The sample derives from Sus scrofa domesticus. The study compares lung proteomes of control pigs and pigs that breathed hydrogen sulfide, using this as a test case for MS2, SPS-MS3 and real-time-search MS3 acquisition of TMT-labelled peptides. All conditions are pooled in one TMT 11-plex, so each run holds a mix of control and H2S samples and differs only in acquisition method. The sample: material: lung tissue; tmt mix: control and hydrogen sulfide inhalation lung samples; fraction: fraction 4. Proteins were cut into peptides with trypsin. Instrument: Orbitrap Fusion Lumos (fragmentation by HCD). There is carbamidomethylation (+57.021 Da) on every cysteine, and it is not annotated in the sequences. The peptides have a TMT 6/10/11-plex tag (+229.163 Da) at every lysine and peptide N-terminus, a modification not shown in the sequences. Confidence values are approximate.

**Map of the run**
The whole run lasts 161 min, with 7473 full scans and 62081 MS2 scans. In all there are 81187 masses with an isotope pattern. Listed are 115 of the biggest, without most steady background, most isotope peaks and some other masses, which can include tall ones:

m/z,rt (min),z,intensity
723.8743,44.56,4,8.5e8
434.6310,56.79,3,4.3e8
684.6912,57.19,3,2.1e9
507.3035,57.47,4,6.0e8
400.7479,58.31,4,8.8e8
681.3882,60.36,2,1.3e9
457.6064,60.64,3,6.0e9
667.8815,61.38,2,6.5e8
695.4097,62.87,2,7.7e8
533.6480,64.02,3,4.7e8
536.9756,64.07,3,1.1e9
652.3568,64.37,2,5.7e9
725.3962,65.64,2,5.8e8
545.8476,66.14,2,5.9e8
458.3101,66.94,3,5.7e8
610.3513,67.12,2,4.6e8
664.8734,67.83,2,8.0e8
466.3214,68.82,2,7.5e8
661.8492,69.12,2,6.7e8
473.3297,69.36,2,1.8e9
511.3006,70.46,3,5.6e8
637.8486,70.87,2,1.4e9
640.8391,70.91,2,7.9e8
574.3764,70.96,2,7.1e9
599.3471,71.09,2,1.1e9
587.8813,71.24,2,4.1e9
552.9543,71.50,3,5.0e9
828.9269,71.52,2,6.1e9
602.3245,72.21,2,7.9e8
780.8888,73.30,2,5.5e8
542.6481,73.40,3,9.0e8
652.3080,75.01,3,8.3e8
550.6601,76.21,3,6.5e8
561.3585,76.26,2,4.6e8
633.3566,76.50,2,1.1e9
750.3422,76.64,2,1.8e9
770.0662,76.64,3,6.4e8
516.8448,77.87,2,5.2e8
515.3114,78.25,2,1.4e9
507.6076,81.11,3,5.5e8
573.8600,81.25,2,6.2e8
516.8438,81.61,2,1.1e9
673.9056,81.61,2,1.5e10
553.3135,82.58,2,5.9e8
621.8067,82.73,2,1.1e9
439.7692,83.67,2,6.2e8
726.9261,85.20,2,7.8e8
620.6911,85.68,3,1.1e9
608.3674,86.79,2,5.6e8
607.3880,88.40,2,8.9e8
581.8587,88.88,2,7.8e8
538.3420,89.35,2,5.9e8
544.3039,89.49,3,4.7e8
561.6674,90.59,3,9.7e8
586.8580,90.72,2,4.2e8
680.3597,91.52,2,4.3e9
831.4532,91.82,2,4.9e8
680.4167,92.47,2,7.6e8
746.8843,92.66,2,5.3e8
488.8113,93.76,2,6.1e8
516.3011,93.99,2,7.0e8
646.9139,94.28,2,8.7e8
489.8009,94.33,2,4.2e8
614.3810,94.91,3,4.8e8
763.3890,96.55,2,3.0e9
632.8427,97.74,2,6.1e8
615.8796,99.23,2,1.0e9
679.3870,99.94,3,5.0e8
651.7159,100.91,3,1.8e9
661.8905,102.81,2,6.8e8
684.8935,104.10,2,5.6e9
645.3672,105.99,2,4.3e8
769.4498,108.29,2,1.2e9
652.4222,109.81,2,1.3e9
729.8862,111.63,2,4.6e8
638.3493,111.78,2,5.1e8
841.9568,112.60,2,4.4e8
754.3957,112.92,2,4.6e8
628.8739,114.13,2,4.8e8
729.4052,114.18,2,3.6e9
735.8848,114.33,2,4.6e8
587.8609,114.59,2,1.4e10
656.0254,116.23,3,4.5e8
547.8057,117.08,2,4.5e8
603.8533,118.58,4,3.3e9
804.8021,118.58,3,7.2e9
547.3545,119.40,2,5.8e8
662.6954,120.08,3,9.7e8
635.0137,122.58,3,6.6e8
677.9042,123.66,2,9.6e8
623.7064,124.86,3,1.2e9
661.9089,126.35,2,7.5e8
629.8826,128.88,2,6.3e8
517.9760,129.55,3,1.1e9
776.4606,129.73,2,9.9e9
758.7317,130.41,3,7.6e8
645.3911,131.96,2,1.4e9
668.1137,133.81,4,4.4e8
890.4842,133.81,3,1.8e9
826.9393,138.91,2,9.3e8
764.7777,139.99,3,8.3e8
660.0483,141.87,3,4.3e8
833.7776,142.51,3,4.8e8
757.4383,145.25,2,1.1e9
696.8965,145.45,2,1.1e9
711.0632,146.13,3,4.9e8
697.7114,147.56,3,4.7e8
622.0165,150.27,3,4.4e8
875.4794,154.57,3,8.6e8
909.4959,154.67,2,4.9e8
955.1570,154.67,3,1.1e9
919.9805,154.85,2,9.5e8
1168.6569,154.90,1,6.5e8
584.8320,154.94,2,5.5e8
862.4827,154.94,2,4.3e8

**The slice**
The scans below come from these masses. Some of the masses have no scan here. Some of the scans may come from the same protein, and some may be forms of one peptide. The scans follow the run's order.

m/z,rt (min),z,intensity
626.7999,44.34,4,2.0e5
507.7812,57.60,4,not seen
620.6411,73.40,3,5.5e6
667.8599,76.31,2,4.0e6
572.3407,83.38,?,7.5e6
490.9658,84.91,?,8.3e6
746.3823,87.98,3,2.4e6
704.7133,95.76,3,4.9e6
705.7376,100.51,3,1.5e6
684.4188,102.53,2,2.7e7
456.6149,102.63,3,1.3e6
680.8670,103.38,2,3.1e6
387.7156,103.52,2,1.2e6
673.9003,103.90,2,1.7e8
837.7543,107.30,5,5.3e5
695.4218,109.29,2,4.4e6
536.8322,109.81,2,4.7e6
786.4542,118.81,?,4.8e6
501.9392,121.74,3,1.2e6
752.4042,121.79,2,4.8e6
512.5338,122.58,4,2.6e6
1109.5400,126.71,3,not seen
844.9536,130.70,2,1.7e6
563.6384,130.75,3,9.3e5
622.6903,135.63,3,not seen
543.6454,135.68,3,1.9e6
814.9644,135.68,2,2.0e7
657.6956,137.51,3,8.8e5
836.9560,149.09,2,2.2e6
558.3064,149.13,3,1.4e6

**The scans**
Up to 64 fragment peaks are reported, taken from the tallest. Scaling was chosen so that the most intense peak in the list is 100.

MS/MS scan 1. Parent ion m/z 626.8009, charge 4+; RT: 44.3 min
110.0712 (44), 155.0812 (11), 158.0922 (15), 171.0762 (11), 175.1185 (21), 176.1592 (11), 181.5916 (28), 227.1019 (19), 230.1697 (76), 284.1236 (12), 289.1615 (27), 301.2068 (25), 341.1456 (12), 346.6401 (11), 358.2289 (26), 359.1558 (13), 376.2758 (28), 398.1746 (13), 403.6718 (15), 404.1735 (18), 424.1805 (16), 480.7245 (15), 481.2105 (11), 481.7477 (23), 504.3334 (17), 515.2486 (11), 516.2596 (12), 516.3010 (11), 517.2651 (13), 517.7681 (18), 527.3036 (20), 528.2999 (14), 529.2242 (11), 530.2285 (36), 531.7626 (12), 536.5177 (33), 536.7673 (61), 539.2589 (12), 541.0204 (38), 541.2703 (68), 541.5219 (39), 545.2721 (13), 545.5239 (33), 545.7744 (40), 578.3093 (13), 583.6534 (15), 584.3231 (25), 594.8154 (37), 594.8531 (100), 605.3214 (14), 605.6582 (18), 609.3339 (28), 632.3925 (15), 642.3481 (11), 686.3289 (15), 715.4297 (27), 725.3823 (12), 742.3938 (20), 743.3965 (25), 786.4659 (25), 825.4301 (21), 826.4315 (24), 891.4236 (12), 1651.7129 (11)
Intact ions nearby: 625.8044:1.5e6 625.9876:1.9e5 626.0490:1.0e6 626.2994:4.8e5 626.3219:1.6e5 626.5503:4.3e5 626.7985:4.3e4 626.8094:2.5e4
Plausible peptides: unassigned

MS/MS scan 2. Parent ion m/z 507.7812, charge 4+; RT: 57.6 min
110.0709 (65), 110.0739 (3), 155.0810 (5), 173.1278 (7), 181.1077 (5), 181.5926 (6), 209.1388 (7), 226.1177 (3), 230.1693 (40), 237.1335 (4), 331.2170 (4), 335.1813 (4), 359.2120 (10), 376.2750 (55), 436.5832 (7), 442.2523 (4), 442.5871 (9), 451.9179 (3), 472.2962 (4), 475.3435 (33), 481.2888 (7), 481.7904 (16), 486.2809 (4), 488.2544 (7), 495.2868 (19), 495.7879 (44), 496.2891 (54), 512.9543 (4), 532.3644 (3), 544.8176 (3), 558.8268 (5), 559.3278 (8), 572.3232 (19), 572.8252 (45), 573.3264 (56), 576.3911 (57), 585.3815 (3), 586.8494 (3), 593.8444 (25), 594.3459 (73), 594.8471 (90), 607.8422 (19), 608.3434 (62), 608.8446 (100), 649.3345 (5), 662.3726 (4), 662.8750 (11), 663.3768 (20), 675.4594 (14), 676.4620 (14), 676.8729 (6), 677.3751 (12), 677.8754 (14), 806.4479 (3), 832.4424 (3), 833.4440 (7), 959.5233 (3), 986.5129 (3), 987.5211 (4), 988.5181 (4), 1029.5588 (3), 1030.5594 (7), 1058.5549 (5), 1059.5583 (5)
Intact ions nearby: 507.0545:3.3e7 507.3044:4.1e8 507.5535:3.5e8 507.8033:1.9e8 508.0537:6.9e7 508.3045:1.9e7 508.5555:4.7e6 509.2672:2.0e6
Plausible peptides: not identified

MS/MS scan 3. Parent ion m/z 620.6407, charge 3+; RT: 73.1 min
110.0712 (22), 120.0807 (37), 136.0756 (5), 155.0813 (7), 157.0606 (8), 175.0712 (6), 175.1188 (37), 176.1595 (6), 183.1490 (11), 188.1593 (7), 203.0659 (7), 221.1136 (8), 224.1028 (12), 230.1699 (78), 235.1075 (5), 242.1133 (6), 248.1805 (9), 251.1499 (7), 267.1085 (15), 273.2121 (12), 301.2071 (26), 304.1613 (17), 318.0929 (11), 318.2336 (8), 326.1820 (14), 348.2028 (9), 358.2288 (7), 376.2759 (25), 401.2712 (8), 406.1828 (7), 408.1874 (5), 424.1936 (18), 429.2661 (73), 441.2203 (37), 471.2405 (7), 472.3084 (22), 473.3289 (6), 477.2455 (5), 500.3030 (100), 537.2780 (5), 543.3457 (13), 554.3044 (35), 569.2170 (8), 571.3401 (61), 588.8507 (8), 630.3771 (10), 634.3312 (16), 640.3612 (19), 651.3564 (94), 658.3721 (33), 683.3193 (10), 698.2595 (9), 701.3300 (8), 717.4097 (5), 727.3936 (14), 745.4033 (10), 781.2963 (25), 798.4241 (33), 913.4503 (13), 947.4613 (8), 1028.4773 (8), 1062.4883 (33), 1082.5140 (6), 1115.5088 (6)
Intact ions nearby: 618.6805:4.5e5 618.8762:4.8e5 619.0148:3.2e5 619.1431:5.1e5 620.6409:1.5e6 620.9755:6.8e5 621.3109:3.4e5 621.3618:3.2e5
Plausible peptides: {"AQAASSSDDFPLHER": 0.99}
From: Golgin A3 (GOLGA3, A0A4X1UVB0)
Explained peaks: 175.1188 y1, 304.1613 y2, 441.2203 y3, 221.1136 y3++, 554.3044 y4, 651.3564 y5, 326.1820 y5++, 798.4241 y6, 913.4503 y7, 1028.4773 y8, 1115.5088 y9, 301.2071 b1, 429.2661 b2, 500.3030 b3, 571.3401 b4, 658.3721 b5, 745.4033 b6, 947.4613 b8, 1062.4883 b9, 424.1936 y3-NH3, 537.2780 y4-NH3, 634.3312 y5-NH3, 640.3612 b5-H2O, 727.3936 b6-H2O, 273.2121 a1, 401.2712 a2, 472.3084 a3, 543.3457 a4, 630.3771 a5, 717.4097 a6, 157.0606 int. SS-H2O, 175.0712 int. SS, 203.0659 int. SD, 251.1499 int. LH, 267.1085 int. HE, 318.0929 int. SDD, 348.2028 int. PLH, 477.2455 int. PLHE, 110.0712 H immonium, 120.0807 F immonium, 230.1699 cleaved tag

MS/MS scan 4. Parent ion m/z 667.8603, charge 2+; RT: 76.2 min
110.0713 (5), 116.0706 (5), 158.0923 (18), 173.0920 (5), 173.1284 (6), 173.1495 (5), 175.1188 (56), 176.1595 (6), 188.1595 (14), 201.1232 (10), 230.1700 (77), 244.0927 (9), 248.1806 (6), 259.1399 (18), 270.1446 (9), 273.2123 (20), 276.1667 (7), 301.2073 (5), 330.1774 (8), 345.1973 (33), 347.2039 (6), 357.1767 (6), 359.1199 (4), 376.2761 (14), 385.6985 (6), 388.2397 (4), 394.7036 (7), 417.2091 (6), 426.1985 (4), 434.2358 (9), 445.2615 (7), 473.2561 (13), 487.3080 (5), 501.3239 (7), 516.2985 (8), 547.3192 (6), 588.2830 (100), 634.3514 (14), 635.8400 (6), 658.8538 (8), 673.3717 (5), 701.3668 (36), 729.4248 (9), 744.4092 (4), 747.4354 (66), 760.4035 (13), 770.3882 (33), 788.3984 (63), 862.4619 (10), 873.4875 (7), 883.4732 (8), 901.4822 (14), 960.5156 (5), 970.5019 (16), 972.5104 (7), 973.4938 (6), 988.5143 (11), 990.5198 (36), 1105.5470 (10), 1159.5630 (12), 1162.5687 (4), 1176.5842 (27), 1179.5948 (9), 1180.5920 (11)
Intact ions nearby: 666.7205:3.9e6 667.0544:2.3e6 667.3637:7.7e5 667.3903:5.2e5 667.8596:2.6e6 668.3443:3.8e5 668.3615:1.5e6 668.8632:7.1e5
Plausible peptides: {"DQDLSLSATR": 0.99}
From: Zinc finger FYVE domain-containing protein 16 (ZFYVE16, F1RF24)
Explained peaks: 175.1188 y1, 276.1667 y2, 347.2039 y3, 434.2358 y4, 547.3192 y5, 634.3514 y6, 747.4354 y7, 862.4619 y8, 990.5198 y9, 345.1973 b1, 473.2561 b2, 588.2830 b3, 701.3668 b4, 788.3984 b5, 901.4822 b6, 988.5143 b7, 158.0923 y1-NH3, 259.1399 y2-NH3, 330.1774 y3-NH3, 417.2091 y4-NH3, 729.4248 y7-H2O, 972.5104 y9-H2O, 973.4938 y9-NH3, 770.3882 b5-H2O, 883.4732 b6-H2O, 970.5019 b7-H2O, 445.2615 a2, 673.3717 a4, 760.4035 a5, 873.4875 a6, 960.5156 a7, 658.8538 precursor-H2O++, 173.0920 int. AT, 173.1284 int. LS-CO, 201.1232 int. LS, 244.0927 int. QD, 357.1767 int. QDL, 230.1700 cleaved tag

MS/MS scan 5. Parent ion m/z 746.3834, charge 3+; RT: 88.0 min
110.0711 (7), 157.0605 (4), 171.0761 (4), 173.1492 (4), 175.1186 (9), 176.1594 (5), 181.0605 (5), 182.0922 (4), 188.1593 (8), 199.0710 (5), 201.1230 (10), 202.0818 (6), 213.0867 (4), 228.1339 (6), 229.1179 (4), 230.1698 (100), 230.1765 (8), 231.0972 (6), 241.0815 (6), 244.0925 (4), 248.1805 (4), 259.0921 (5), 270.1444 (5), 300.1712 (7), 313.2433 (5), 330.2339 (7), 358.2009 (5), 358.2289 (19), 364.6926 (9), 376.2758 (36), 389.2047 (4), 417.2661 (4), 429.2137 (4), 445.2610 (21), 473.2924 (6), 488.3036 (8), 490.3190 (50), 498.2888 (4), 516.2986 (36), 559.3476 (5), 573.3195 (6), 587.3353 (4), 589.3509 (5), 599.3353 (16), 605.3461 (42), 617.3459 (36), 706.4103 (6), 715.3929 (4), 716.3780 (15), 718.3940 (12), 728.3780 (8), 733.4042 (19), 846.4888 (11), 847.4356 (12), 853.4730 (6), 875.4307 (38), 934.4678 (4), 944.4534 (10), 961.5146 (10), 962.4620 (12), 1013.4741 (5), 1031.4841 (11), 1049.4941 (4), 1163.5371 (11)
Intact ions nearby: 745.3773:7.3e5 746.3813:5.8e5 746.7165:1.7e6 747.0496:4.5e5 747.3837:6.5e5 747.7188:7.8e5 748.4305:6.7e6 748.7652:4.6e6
Plausible peptides: {"QSATEESSNLDLQDNK": 0.99}
From: Zinc finger FYVE domain-containing protein 16 (ZFYVE16, F1RF24)
Explained peaks: 376.2758 y1, 490.3190 y2, 605.3461 y3, 733.4042 y4, 846.4888 y5, 961.5146 y6, 358.2289 b1, 445.2610 b2, 516.2986 b3, 617.3459 b4, 875.4307 b6, 962.4620 b7, 1049.4941 b8, 1163.5371 b9, 473.2924 y2-NH3, 587.3353 y3-H2O, 715.3929 y4-H2O, 716.3780 y4-NH3, 358.2009 y4-H2O++, 498.2888 b3-H2O, 599.3353 b4-H2O, 728.3780 b5-H2O, 944.4534 b7-H2O, 1031.4841 b8-H2O, 330.2339 a1, 417.2661 a2, 488.3036 a3, 589.3509 a4, 847.4356 a6, 934.4678 a7, 201.1230 int. LD-CO, 202.0818 int. SN, 213.0867 int. TE-H2O, 228.1339 int. NL, 229.1179 int. LD, 231.0972 int. TE, 241.0815 int. EE-H2O, 244.0925 int. QD, 259.0921 int. EE, 230.1698 cleaved tag

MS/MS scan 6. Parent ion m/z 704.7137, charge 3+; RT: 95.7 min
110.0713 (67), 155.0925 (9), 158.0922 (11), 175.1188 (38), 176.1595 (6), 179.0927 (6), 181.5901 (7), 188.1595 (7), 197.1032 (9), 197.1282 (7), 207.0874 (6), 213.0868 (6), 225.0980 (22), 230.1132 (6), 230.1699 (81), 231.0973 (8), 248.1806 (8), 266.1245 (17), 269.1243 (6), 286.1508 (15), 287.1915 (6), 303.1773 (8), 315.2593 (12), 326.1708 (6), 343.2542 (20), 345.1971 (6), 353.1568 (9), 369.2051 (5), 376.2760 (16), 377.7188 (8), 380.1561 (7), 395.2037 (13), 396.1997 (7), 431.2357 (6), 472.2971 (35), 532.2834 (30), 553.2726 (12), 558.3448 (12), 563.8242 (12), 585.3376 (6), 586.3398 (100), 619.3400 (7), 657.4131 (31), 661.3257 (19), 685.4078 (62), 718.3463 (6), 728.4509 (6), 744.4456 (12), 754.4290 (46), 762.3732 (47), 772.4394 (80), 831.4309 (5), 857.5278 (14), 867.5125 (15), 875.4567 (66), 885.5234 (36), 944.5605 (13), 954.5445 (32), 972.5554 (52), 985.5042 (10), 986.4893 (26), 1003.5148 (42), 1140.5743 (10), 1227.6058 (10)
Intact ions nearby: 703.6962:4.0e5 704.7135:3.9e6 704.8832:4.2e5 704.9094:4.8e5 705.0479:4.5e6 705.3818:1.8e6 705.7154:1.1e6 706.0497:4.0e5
Plausible peptides: {"LENVSLSHQLTETQQR": 0.99}
From: Golgin A3 (GOLGA3, A0A4X1UVB0)
Explained peaks: 175.1188 y1, 303.1773 y2, 431.2357 y3, 532.2834 y4, 661.3257 y5, 762.3732 y6, 875.4567 y7, 1003.5148 y8, 1140.5743 y9, 1227.6058 y10, 343.2542 b1, 472.2971 b2, 586.3398 b3, 685.4078 b4, 772.4394 b5, 885.5234 b6, 972.5554 b7, 619.3400 b9++, 158.0922 y1-NH3, 286.1508 y2-NH3, 985.5042 y8-H2O, 986.4893 y8-NH3, 754.4290 b5-H2O, 867.5125 b6-H2O, 954.5445 b7-H2O, 315.2593 a1, 558.3448 a3, 657.4131 a4, 744.4456 a5, 857.5278 a6, 944.5605 a7, 197.1032 int. SH-CO, 207.0874 int. SH-H2O, 213.0868 int. TE-H2O, 225.0980 int. SH, 230.1132 int. TQ, 231.0973 int. TE, 266.1245 int. HQ, 353.1568 int. SHQ, 110.0713 H immonium, 230.1699 cleaved tag

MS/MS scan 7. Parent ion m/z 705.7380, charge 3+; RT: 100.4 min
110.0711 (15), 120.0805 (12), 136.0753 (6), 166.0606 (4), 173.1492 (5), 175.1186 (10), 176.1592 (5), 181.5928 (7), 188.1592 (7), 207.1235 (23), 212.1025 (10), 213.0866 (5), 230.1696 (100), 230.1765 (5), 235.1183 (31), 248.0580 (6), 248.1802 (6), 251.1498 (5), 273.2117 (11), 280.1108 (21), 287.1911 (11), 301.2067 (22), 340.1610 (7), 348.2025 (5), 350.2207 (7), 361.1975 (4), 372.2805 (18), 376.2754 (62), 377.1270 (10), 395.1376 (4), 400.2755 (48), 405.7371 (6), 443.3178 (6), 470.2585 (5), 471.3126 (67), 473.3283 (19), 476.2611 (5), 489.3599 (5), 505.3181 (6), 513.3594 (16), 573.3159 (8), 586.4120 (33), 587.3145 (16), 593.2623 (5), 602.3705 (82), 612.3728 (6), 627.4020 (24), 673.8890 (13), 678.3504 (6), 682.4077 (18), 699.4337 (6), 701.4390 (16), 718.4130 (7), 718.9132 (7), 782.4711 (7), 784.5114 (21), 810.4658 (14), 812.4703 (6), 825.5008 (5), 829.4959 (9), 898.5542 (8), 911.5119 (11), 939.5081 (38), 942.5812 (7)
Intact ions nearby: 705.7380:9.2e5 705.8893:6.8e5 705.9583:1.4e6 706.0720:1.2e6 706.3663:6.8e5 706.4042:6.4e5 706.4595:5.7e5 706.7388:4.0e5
Plausible peptides: {"GLAPNQEPHLQVPEK": 0.99}
From: Transforming acidic coiled-coil-containing protein C-terminal domain-containing protein (A0A8D0SCB2)
Explained peaks: 376.2754 y1, 505.3181 y2, 602.3705 y3, 701.4390 y4, 829.4959 y5, 942.5812 y6, 287.1911 b1, 400.2755 b2, 471.3126 b3, 682.4077 b5, 810.4658 b6, 939.5081 b7, 587.3145 b9++, 812.4703 y5-NH3, 372.2805 a2, 443.3178 a3, 782.4711 a6, 911.5119 a7, 207.1235 int. PH-CO, 212.1025 int. PN, 235.1183 int. PH, 251.1498 int. HL, 340.1610 int. PNQ, 348.2025 int. PHL, 476.2611 int. PHLQ, 110.0711 H immonium, 230.1696 cleaved tag
Apparently also in the isolation window: AVLNPTPIK, charge 2, m/z 705.96; its peaks: 489.3599 y2, 513.3594 b3, 586.4120 y3, 627.4020 b4, 784.5114 y5, 825.5008 b6, 898.5542 y6

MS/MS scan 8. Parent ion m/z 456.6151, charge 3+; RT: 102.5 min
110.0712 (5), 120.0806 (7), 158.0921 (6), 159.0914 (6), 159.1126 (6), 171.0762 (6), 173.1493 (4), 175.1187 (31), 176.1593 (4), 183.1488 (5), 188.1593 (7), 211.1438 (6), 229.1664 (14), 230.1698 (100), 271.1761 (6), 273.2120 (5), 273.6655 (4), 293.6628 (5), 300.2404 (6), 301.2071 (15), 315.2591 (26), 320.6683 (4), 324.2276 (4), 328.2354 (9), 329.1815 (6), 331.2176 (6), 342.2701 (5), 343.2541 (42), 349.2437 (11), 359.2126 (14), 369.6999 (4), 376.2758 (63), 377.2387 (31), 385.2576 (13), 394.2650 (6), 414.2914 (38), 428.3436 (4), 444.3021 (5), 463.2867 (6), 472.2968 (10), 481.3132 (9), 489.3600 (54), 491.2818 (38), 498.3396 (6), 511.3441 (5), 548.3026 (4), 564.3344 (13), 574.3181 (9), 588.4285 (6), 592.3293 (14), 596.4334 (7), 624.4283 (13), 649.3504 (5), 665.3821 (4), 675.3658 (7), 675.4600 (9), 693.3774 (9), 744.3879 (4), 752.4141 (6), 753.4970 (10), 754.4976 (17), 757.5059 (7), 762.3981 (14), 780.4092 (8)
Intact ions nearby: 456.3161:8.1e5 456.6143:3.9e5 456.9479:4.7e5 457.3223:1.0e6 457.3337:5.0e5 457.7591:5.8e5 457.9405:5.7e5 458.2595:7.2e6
Plausible peptides: {"FNTTSVIK": 0.99}
From: 116 kDa U5 small nuclear ribonucleoprotein component (A0A8D0UQA7)
Explained peaks: 376.2758 y1, 489.3600 y2, 588.4285 y3, 675.4600 y4, 377.2387 b1, 491.2818 b2, 592.3293 b3, 693.3774 b4, 780.4092 b5, 574.3181 b3-H2O, 675.3658 b4-H2O, 762.3981 b5-H2O, 349.2437 a1, 463.2867 a2, 564.3344 a3, 665.3821 a4, 752.4141 a5, 120.0806 F immonium, 230.1698 cleaved tag

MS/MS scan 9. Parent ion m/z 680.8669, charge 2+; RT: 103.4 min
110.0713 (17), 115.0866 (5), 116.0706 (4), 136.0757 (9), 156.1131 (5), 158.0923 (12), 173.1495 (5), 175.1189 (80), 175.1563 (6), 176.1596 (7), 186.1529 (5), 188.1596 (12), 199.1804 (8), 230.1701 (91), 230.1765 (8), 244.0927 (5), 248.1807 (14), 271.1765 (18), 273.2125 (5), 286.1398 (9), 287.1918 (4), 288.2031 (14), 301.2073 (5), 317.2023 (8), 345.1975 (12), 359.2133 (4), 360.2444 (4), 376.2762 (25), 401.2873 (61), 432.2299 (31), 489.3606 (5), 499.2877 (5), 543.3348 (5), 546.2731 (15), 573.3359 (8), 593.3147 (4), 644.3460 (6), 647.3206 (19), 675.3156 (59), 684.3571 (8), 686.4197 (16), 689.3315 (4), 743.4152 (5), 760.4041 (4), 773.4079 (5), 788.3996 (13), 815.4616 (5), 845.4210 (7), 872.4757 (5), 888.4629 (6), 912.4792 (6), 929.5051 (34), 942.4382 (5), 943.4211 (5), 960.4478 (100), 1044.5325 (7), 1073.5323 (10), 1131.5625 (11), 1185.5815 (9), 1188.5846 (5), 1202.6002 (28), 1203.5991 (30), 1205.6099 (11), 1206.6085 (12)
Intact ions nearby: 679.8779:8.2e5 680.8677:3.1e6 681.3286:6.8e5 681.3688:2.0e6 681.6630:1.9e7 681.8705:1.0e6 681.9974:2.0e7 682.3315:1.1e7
Plausible peptides: {"SDNEIGDIIR": 0.99}
From: Zinc finger FYVE domain-containing protein 16 (ZFYVE16, F1RF24)
Explained peaks: 175.1189 y1, 288.2031 y2, 401.2873 y3, 573.3359 y5, 686.4197 y6, 815.4616 y7, 929.5051 y8, 1044.5325 y9, 317.2023 b1, 432.2299 b2, 546.2731 b3, 675.3156 b4, 788.3996 b5, 845.4210 b6, 960.4478 b7, 1073.5323 b8, 158.0923 y1-NH3, 271.1765 y2-NH3, 499.2877 y4-NH3, 912.4792 y8-NH3, 942.4382 b7-H2O, 943.4211 b7-NH3, 647.3206 a4, 760.4041 a5, 244.0927 int. NE, 286.1398 int. IGD, 230.1701 cleaved tag

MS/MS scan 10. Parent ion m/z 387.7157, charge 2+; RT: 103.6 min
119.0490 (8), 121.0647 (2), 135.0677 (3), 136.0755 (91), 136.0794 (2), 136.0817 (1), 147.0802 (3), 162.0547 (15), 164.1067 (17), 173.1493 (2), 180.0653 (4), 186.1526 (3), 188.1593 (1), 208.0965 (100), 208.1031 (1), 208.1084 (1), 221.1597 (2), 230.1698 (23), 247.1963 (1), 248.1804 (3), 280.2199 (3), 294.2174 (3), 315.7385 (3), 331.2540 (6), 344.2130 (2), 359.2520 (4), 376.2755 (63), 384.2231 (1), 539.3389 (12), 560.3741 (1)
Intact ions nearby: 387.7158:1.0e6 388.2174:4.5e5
Plausible peptides: unidentified

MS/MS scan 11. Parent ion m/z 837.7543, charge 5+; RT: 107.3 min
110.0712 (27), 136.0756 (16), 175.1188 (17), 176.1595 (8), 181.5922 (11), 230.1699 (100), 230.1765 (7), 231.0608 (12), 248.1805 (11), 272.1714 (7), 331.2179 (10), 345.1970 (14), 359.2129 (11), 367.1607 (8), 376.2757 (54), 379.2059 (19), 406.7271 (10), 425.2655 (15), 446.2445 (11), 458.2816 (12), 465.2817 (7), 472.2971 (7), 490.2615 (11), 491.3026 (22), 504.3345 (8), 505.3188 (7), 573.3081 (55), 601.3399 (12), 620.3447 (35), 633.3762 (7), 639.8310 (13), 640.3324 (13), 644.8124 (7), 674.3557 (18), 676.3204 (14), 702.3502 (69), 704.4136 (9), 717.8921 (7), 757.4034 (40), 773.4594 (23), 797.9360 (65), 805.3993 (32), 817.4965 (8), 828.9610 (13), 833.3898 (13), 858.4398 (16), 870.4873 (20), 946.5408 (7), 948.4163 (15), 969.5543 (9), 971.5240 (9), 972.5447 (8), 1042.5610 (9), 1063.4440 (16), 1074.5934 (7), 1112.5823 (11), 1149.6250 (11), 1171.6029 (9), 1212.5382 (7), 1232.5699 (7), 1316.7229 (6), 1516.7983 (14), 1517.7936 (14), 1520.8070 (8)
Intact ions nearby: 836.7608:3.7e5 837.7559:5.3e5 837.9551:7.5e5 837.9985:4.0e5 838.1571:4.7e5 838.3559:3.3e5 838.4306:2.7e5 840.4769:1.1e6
Plausible peptides: {"DLDEMDDEDDDDDVGDHDEEHP[Oxidation]GMEVVLHEDK with an M+1 precursor": 0.70, "DLDEMDDEDDDDDVGDHDEEHPGM[Oxidation]EVVLHEDK with an M+1 precursor": 0.20}
Localization is not certain.
From: 116 kDa U5 small nuclear ribonucleoprotein component (A0A8D0UQA7)
Explained peaks (best match): 376.2757 y1, 491.3026 y2, 620.3447 y3, 757.4034 y4, 379.2059 y4++, 870.4873 y5, 969.5543 y6, 345.1970 b1, 458.2816 b2, 573.3081 b3, 702.3502 b4, 833.3898 b5, 948.4163 b6, 1063.4440 b7, 674.3557 a4, 805.3993 a5, 110.0712 H immonium, 230.1699 cleaved tag

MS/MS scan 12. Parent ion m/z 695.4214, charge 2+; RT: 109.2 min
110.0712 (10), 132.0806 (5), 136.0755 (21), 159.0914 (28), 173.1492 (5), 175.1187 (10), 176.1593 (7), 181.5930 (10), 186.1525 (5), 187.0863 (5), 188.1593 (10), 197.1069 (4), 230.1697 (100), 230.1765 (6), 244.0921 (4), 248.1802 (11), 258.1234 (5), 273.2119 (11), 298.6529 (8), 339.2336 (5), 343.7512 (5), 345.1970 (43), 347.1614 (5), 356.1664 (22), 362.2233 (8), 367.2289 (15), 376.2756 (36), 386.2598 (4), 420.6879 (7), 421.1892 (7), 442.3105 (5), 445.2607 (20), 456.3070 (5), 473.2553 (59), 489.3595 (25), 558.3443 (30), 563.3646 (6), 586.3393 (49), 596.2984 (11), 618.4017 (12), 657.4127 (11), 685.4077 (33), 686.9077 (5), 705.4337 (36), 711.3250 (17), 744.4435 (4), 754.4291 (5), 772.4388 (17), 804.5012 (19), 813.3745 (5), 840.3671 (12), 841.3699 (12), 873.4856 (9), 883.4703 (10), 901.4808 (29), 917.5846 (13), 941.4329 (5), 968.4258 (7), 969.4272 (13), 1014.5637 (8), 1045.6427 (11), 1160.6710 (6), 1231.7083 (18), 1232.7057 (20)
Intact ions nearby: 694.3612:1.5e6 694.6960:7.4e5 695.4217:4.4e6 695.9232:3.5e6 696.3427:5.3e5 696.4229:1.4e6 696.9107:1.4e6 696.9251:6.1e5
Plausible peptides: {"DQLVSELK": 0.99}
From: Golgin A3 (GOLGA3, A0A4X1UVB0)
Explained peaks: 376.2756 y1, 489.3595 y2, 618.4017 y3, 705.4337 y4, 804.5012 y5, 917.5846 y6, 1045.6427 y7, 345.1970 b1, 473.2553 b2, 586.3393 b3, 685.4077 b4, 772.4388 b5, 901.4808 b6, 1014.5637 b7, 754.4291 b5-H2O, 883.4703 b6-H2O, 445.2607 a2, 558.3443 a3, 657.4127 a4, 744.4435 a5, 873.4856 a6, 686.9077 precursor-NH3++, 230.1697 cleaved tag

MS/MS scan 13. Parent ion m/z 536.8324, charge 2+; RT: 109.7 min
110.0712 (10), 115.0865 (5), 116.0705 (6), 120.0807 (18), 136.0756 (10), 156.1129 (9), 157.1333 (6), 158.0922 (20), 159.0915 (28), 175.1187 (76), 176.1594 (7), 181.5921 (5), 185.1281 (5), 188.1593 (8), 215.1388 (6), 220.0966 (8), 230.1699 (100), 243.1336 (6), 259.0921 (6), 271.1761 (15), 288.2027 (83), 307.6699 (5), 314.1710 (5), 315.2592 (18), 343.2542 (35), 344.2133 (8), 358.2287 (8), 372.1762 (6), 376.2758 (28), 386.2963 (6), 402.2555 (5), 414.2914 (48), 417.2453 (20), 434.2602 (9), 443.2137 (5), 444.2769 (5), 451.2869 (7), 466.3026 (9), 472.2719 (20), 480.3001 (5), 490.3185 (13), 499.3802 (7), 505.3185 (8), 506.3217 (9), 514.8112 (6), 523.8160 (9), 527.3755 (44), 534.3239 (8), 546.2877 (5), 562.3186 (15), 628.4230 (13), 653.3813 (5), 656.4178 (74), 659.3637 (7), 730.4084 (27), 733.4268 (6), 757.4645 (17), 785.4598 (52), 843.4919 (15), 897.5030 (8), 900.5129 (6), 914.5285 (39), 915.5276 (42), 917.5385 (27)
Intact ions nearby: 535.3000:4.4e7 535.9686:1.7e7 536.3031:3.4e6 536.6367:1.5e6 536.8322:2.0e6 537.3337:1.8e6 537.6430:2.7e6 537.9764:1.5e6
Plausible peptides: {"IAIEEIR": 0.75, "LALEELR": 0.20}
The sequence fits with Ile and with Leu.
From: Acyl-CoA dehydrogenase family member 11 (A0A8D0WH46)
Explained peaks (best match): 175.1187 y1, 288.2027 y2, 417.2453 y3, 546.2877 y4, 730.4084 y6, 343.2542 b1, 414.2914 b2, 527.3755 b3, 656.4178 b4, 785.4598 b5, 158.0922 y1-NH3, 271.1761 y2-NH3, 315.2592 a1, 386.2963 a2, 499.3802 a3, 628.4230 a4, 757.4645 a5, 157.1333 int. AI-CO, 185.1281 int. AI, 215.1388 int. IE-CO, 243.1336 int. IE, 259.0921 int. EE, 314.1710 int. AIE, 372.1762 int. IEE, 443.2137 int. AIEE, 230.1699 cleaved tag

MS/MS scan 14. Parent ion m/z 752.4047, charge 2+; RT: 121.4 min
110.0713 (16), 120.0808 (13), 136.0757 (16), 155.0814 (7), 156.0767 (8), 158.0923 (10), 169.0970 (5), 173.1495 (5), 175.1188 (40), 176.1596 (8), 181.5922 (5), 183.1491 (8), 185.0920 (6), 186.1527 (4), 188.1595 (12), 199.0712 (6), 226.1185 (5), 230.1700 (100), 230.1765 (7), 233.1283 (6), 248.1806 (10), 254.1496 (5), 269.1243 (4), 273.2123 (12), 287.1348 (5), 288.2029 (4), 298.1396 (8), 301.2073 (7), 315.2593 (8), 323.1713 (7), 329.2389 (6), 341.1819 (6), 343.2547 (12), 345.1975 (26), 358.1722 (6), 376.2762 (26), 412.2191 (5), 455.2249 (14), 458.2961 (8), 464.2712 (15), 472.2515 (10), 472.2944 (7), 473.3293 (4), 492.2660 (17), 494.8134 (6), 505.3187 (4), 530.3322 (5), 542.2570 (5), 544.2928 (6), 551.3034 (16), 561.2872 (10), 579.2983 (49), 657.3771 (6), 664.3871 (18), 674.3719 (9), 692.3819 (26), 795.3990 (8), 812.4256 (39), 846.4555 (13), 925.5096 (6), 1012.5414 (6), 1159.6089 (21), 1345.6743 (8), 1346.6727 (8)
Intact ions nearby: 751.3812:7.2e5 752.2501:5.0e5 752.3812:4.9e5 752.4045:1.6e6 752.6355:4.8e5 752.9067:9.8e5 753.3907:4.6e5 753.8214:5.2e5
Plausible peptides: {"DFSIPGVSPAER": 0.99}
From: Acyl-CoA dehydrogenase family member 11 (A0A8D0WH46)
Explained peaks: 175.1188 y1, 472.2515 y4, 812.4256 y8, 925.5096 y9, 1012.5414 y10, 1159.6089 y11, 345.1975 b1, 492.2660 b2, 579.2983 b3, 692.3819 b4, 846.4555 b6, 158.0923 y1-NH3, 287.1348 y2-NH3, 358.1722 y3-NH3, 455.2249 y4-NH3, 542.2570 y5-NH3, 795.3990 y8-NH3, 561.2872 b3-H2O, 674.3719 b4-H2O, 464.2712 a2, 551.3034 a3, 664.3871 a4, 155.0814 int. PG, 169.0970 int. PA, 185.0920 int. SP, 254.1496 int. PGV, 298.1396 int. PAE, 341.1819 int. PGVS, 120.0808 F immonium, 230.1700 cleaved tag

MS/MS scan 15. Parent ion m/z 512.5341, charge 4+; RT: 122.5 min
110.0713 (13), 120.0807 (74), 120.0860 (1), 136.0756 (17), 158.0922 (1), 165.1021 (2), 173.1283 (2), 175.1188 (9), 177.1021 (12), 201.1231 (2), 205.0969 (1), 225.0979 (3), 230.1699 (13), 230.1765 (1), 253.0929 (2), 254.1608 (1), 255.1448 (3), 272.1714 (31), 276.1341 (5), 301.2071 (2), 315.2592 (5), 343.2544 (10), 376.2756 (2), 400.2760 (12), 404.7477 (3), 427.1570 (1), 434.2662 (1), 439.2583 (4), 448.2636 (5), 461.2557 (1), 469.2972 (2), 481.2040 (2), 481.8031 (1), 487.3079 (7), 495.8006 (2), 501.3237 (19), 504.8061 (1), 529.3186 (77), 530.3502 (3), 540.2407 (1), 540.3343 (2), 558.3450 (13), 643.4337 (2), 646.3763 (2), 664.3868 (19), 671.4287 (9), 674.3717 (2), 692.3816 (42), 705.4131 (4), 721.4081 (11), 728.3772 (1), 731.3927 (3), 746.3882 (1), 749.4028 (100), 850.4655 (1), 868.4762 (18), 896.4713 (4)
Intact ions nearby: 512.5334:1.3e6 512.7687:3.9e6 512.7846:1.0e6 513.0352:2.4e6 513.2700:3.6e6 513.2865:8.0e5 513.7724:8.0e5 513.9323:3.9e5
Plausible peptides: {"AVSAIHSLLSSHDLDPR": 0.99}
From: Dedicator of cytokinesis 8 (DOCK8, A0A4X1W5K1)
Explained peaks: 175.1188 y1, 272.1714 y2, 301.2071 b1, 400.2760 b2, 487.3079 b3, 558.3450 b4, 671.4287 b5, 404.7477 b6++, 448.2636 b7++, 504.8061 b8++, 158.0922 y1-NH3, 254.1608 y2-H2O, 255.1448 y2-NH3, 469.2972 b3-H2O, 540.3343 b4-H2O, 439.2583 b7-H2O++, 495.8006 b8-H2O++, 530.3502 a4, 643.4337 a5, 427.1570 int. SSHD, 481.2040 int. HDLD, 110.0713 H immonium, 230.1699 cleaved tag

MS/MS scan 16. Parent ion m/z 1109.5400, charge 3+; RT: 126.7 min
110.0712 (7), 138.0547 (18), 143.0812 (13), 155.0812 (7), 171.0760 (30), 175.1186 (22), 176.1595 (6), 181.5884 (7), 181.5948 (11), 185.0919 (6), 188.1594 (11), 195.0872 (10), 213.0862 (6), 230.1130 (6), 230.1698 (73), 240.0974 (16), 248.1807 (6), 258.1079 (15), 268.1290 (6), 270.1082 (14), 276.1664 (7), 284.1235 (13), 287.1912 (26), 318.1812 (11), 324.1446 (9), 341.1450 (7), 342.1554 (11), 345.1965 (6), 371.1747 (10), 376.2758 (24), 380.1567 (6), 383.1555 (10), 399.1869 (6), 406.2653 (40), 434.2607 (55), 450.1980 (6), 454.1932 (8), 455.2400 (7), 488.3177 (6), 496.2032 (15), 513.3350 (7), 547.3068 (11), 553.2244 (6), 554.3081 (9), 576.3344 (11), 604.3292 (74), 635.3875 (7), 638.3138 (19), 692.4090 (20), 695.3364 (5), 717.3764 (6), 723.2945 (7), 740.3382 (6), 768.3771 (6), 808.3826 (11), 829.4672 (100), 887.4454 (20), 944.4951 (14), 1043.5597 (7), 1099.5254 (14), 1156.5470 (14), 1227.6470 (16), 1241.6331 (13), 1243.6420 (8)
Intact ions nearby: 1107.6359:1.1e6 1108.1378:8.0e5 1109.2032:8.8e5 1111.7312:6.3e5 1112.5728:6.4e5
Plausible peptides: unassigned

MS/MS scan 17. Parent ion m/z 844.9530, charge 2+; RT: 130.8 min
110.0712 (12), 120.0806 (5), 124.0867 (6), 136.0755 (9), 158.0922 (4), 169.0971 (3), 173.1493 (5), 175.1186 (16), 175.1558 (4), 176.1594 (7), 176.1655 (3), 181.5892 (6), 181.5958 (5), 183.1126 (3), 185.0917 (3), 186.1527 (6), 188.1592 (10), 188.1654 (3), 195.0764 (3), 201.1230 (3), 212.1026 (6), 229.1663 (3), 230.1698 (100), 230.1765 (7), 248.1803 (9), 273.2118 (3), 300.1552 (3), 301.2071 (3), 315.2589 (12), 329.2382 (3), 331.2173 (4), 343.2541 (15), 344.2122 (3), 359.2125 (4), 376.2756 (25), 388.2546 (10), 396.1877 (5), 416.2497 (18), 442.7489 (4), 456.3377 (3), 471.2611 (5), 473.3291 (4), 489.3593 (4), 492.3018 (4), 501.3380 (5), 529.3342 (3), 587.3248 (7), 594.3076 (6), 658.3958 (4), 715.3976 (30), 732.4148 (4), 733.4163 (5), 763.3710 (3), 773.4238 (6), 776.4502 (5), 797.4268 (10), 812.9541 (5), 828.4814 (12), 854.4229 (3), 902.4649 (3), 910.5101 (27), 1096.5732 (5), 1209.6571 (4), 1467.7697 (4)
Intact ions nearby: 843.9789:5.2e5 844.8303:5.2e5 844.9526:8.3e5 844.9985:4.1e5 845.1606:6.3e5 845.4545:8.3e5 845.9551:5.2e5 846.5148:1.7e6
Plausible peptides: {"WIADLPSM[Oxidation]QLNR": 0.90}
From: Dedicator of cytokinesis 8 (DOCK8, A0A4X1W5K1)
Explained peaks: 175.1186 y1, 416.2497 b1, 529.3342 b2, 715.3976 b4, 828.4814 b5, 158.0922 y1-NH3, 797.4268 y7-CH4SO, 910.5101 y8-CH4SO, 1096.5732 y10-CH4SO, 1209.6571 y11-CH4SO, 388.2546 a1, 501.3380 a2, 812.9541 precursor-CH4SO++, 230.1698 cleaved tag

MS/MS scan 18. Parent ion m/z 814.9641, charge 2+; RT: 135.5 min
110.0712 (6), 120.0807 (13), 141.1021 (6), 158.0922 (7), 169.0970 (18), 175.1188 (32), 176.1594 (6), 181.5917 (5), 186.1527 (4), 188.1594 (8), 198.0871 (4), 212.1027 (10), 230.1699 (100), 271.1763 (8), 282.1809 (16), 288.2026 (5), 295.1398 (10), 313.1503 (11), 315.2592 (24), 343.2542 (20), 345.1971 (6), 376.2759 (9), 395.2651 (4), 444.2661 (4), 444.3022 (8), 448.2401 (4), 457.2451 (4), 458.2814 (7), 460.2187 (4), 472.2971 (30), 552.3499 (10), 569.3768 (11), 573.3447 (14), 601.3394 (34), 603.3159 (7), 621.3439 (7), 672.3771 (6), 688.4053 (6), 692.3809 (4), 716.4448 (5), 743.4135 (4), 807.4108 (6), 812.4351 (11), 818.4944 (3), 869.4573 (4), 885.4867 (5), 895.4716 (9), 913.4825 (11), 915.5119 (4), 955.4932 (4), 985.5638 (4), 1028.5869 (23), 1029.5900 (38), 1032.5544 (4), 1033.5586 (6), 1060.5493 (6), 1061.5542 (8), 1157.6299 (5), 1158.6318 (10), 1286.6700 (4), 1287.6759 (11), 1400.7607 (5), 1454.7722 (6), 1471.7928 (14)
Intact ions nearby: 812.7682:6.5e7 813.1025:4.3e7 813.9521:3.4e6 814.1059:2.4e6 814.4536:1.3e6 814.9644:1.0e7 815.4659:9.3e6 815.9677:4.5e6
Plausible peptides: {"IEEPNTFPAILR": 0.99}
From: N-acetylglucosamine-6-sulfatase (GNS, A0A0B8RSW0)
Explained peaks: 175.1188 y1, 288.2026 y2, 569.3768 y5, 716.4448 y6, 1028.5869 y9, 1157.6299 y10, 1286.6700 y11, 343.2542 b1, 472.2971 b2, 601.3394 b3, 812.4351 b5, 913.4825 b6, 1060.5493 b7, 158.0922 y1-NH3, 271.1763 y2-NH3, 552.3499 y5-NH3, 895.4716 b6-H2O, 315.2592 a1, 444.3022 a2, 573.3447 a3, 885.4867 a6, 1032.5544 a7, 141.1021 int. PA-CO, 169.0970 int. PA, 212.1027 int. PN, 282.1809 int. PAI, 295.1398 int. PNT-H2O, 313.1503 int. PNT, 395.2651 int. PAIL, 460.2187 int. PNTF, 120.0807 F immonium, 230.1699 cleaved tag, 1061.5542 b7 M+1

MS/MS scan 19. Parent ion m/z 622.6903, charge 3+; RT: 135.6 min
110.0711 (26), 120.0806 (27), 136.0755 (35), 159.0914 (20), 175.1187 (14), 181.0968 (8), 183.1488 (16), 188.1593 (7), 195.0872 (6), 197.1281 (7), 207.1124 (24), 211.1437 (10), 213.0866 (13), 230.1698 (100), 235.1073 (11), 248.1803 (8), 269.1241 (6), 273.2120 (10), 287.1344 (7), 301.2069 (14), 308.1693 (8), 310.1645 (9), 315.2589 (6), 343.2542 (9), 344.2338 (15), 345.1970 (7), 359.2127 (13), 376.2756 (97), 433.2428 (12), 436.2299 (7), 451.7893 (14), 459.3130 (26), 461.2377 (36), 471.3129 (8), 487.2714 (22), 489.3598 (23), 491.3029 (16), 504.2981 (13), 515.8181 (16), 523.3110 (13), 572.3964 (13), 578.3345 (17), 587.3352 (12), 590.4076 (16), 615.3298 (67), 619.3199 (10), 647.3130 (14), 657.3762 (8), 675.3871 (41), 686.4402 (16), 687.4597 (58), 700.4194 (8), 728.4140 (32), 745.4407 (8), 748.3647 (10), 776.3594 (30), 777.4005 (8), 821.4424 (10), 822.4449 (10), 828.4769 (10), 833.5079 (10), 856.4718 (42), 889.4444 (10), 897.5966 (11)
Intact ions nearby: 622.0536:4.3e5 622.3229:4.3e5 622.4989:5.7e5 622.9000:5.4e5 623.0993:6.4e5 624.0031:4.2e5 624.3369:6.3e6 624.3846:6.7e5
Plausible peptides: {"EQQLQIFNLM[Oxidation]K": 0.99}
From: Regulator of G protein signaling 12 (A0A8D2CHV1)
Explained peaks: 376.2756 y1, 523.3110 y2, 359.2127 b1, 487.2714 b2, 615.3298 b3, 728.4140 b4, 856.4718 b5, 459.3130 y2-CH4SO, 572.3964 y3-CH4SO, 686.4402 y4-CH4SO, 833.5079 y5-CH4SO, 587.3352 a3, 700.4194 a4, 828.4769 a5, 120.0806 F immonium, 230.1698 cleaved tag

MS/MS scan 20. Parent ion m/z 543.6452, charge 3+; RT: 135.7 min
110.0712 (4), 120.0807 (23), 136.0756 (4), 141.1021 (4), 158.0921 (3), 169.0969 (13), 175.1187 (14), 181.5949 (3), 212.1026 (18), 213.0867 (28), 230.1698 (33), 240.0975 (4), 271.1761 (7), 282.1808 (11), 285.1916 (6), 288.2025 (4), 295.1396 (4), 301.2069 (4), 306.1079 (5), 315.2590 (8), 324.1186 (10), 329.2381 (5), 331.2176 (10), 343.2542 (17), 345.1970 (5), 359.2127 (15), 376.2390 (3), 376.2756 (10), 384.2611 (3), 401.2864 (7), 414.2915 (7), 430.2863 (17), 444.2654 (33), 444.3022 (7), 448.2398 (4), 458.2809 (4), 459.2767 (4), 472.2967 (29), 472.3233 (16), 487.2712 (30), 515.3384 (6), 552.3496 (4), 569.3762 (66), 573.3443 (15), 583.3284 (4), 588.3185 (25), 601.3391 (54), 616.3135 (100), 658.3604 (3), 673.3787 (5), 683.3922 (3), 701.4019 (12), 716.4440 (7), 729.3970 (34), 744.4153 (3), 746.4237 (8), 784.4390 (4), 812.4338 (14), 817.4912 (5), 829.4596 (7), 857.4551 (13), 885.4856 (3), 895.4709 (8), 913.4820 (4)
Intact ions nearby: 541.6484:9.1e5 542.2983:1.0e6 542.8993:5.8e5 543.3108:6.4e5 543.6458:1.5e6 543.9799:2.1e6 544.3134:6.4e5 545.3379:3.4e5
Same neutral mass as scan 18, in a different charge state and at about the same time. The peaks in common include scan 18's b2, b3, b5, b6, y1, y2, y5 and y6.
Plausible peptides: {"IEEPNTFPAILR": 0.99}
From: N-acetylglucosamine-6-sulfatase (GNS, A0A0B8RSW0)
Explained peaks: 175.1187 y1, 288.2025 y2, 401.2864 y3, 472.3233 y4, 569.3762 y5, 285.1916 y5++, 716.4440 y6, 817.4912 y7, 343.2542 b1, 472.2967 b2, 601.3391 b3, 812.4338 b5, 913.4820 b6, 158.0921 y1-NH3, 271.1761 y2-NH3, 384.2611 y3-NH3, 552.3496 y5-NH3, 583.3284 b3-H2O, 895.4709 b6-H2O, 315.2590 a1, 444.3022 a2, 573.3443 a3, 784.4390 a5, 885.4856 a6, 282.1808 int. PAI, 120.0807 F immonium, 230.1698 cleaved tag

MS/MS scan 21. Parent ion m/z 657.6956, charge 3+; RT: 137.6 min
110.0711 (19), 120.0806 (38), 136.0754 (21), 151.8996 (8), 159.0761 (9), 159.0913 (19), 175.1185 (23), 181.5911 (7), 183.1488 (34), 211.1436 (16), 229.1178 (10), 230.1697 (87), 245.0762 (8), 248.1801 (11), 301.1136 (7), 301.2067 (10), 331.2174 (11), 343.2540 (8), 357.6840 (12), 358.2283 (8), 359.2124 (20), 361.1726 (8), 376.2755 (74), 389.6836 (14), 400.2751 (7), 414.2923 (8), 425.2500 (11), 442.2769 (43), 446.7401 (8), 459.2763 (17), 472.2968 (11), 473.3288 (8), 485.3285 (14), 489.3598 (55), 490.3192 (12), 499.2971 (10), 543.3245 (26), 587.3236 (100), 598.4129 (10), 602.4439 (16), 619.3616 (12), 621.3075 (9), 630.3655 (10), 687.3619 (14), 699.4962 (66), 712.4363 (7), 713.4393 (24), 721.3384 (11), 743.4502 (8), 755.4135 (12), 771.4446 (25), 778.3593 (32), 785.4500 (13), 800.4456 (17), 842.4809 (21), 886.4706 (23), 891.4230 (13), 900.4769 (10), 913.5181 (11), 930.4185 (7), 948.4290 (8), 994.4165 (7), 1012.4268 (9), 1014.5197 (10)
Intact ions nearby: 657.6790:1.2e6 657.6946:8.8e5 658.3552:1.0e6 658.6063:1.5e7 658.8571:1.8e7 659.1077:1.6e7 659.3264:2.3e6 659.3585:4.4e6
Plausible peptides: {"TQM[Oxidation]DGM[Oxidation]SFLPILK": 0.99}
From: N-acetylglucosamine-6-sulfatase (GNS, A0A0B8RSW0)
Explained peaks: 376.2755 y1, 489.3598 y2, 602.4439 y3, 699.4962 y4, 331.2174 b1, 459.2763 b2, 721.3384 b4, 778.3593 b5, 1012.4268 b7, 948.4290 b7-CH4SO, 994.4165 b7-H2O, 120.0806 F immonium, 230.1697 cleaved tag
Apparently also in the isolation window: ALALDEAVSQSAQITEFHDK, charge 4, m/z 658.61; its peaks: 414.2923 b2, 485.3285 b3, 598.4129 b4, 713.4393 b5, 842.4809 b6, 913.5181 b7

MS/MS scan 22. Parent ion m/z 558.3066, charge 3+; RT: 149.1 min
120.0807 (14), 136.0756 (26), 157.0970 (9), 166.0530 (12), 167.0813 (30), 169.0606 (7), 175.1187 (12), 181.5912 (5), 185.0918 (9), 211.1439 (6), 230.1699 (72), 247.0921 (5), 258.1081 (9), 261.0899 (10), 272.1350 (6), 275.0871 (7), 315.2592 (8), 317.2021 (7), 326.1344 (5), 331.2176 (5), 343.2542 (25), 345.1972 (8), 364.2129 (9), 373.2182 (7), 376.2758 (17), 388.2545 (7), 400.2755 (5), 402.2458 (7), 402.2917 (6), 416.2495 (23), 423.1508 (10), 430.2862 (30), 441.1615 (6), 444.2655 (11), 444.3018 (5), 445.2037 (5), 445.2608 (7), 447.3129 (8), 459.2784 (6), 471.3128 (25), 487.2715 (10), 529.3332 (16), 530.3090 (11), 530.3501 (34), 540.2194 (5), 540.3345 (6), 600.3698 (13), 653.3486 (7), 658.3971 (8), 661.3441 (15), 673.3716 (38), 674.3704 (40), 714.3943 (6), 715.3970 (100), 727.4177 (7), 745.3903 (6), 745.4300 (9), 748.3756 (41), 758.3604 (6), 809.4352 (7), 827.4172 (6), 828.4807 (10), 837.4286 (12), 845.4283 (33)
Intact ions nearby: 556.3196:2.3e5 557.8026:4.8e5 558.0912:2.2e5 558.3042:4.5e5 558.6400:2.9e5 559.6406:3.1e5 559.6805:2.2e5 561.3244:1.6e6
Compared with scan 17, the neutral mass is about 15.99 Da lighter. The peaks in common include scan 17's b1, b2, b4, b5 and y1.
Plausible peptides: {"WIADLPSMQLNR": 0.99}
From: Dedicator of cytokinesis 8 (DOCK8, A0A4X1W5K1)
Explained peaks: 175.1187 y1, 402.2458 y3, 530.3090 y4, 661.3441 y5, 748.3756 y6, 845.4283 y7, 416.2495 b1, 529.3332 b2, 600.3698 b3, 715.3970 b4, 828.4807 b5, 272.1350 y2-NH3, 827.4172 y7-H2O, 388.2545 a1, 230.1699 cleaved tag

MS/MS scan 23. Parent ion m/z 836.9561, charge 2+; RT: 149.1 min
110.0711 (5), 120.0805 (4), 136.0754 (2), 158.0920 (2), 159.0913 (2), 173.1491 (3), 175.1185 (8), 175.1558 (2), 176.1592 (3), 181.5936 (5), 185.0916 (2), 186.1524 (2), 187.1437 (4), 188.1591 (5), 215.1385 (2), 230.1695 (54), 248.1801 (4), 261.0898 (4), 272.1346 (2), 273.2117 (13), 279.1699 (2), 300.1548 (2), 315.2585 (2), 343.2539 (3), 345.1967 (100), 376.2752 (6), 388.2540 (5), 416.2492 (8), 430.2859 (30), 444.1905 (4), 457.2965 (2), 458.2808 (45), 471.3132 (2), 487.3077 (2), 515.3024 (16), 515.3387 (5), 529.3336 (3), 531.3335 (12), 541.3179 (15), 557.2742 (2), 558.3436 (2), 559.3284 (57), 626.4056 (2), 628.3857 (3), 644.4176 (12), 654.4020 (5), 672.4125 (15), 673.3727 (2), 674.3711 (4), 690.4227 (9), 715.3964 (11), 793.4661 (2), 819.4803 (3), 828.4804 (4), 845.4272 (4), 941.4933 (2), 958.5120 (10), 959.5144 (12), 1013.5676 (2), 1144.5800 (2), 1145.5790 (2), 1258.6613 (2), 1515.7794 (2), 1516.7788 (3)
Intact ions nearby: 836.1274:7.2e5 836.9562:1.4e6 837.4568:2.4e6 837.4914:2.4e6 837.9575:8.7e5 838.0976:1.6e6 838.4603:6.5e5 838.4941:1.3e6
Same neutral mass as scan 22, in a different charge state and at about the same time. Recurring here: that scan's b1, b2, b4, b5, y1 and y7.
Plausible peptides: {"WIADLPSMQLNR": 0.90}
From: Dedicator of cytokinesis 8 (DOCK8, A0A4X1W5K1)
Explained peaks: 175.1185 y1, 845.4272 y7, 958.5120 y8, 1144.5800 y10, 416.2492 b1, 529.3336 b2, 715.3964 b4, 828.4804 b5, 158.0920 y1-NH3, 272.1346 y2-NH3, 941.4933 y8-NH3, 388.2540 a1, 159.0913 W immonium, 230.1695 cleaved tag, 959.5144 y8 M+1

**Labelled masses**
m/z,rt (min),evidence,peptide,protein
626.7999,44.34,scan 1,unassigned,-
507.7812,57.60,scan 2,unassigned,-
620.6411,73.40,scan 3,AQAASSSDDFPLHER,GOLGA3
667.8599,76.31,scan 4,DQDLSLSATR,ZFYVE16
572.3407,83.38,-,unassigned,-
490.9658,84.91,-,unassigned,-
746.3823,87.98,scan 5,QSATEESSNLDLQDNK,ZFYVE16
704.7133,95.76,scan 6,LENVSLSHQLTETQQR,GOLGA3
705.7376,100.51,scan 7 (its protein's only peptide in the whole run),GLAPNQEPHLQVPEK,Transforming acidic coiled-coil-containing protein C-terminal domain-containing protein (A0A8D0SCB2) (rests on one peptide)
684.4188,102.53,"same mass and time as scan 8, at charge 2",FNTTSVIK,116 kDa U5 small nuclear ribonucleoprotein component (A0A8D0UQA7)
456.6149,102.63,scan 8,FNTTSVIK,116 kDa U5 small nuclear ribonucleoprotein component (A0A8D0UQA7)
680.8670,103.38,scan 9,SDNEIGDIIR,ZFYVE16
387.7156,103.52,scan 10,unassigned,-
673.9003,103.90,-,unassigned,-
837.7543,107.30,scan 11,DLDEMDDEDDDDDVGDHDEEHP[Oxidation]GMEVVLHEDK with an M+1 precursor (site uncertain),116 kDa U5 small nuclear ribonucleoprotein component (A0A8D0UQA7)
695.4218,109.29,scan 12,DQLVSELK,GOLGA3
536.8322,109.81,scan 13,IAIEEIR (I or L uncertain),Acyl-CoA dehydrogenase family member 11 (A0A8D0WH46)
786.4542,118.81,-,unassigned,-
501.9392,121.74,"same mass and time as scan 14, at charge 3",DFSIPGVSPAER,Acyl-CoA dehydrogenase family member 11 (A0A8D0WH46)
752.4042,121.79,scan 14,DFSIPGVSPAER,Acyl-CoA dehydrogenase family member 11 (A0A8D0WH46)
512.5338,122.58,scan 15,AVSAIHSLLSSHDLDPR,DOCK8
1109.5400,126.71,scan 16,unassigned,-
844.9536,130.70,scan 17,WIADLPSM[Oxidation]QLNR,DOCK8
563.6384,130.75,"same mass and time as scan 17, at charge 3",WIADLPSM[Oxidation]QLNR,DOCK8
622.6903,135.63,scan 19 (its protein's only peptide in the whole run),EQQLQIFNLM[Oxidation]K,Regulator of G protein signaling 12 (A0A8D2CHV1) (rests on one peptide)
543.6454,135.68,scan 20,IEEPNTFPAILR,GNS
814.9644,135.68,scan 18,IEEPNTFPAILR,GNS
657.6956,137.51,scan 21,TQM[Oxidation]DGM[Oxidation]SFLPILK,GNS
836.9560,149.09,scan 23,WIADLPSMQLNR,DOCK8
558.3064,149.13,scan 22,WIADLPSMQLNR,DOCK8

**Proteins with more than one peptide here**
- Scans 3, 6 and 12: 3 peptides of Golgin A3 (GOLGA3, A0A4X1UVB0). These scans cover residues 600-615, 846-853 and 1012-1026 of its 1488 residues.
- Scans 4, 5 and 9: 3 peptides of Zinc finger FYVE domain-containing protein 16 (ZFYVE16, F1RF24). These scans cover residues 342-357, 928-937 and 1442-1451 of its 1544 residues.
- Scans 8 and 11: 2 peptides of 116 kDa U5 small nuclear ribonucleoprotein component (A0A8D0UQA7). These scans cover residues 32-63 and 582-589 of its 1032 residues.
- Scans 13 and 14: 2 peptides of Acyl-CoA dehydrogenase family member 11 (A0A8D0WH46). These scans cover residues 148-159 and 697-703 of its 798 residues.
- Scans 15, 17, 22 and 23: 2 peptides of Dedicator of cytokinesis 8 (DOCK8, A0A4X1W5K1). These scans cover residues 1194-1210 and 1326-1337 of its 2111 residues.
- Scans 18, 20 and 21: 2 peptides of N-acetylglucosamine-6-sulfatase (GNS, A0A0B8RSW0). These scans cover residues 126-137 and 389-401 of its 552 residues.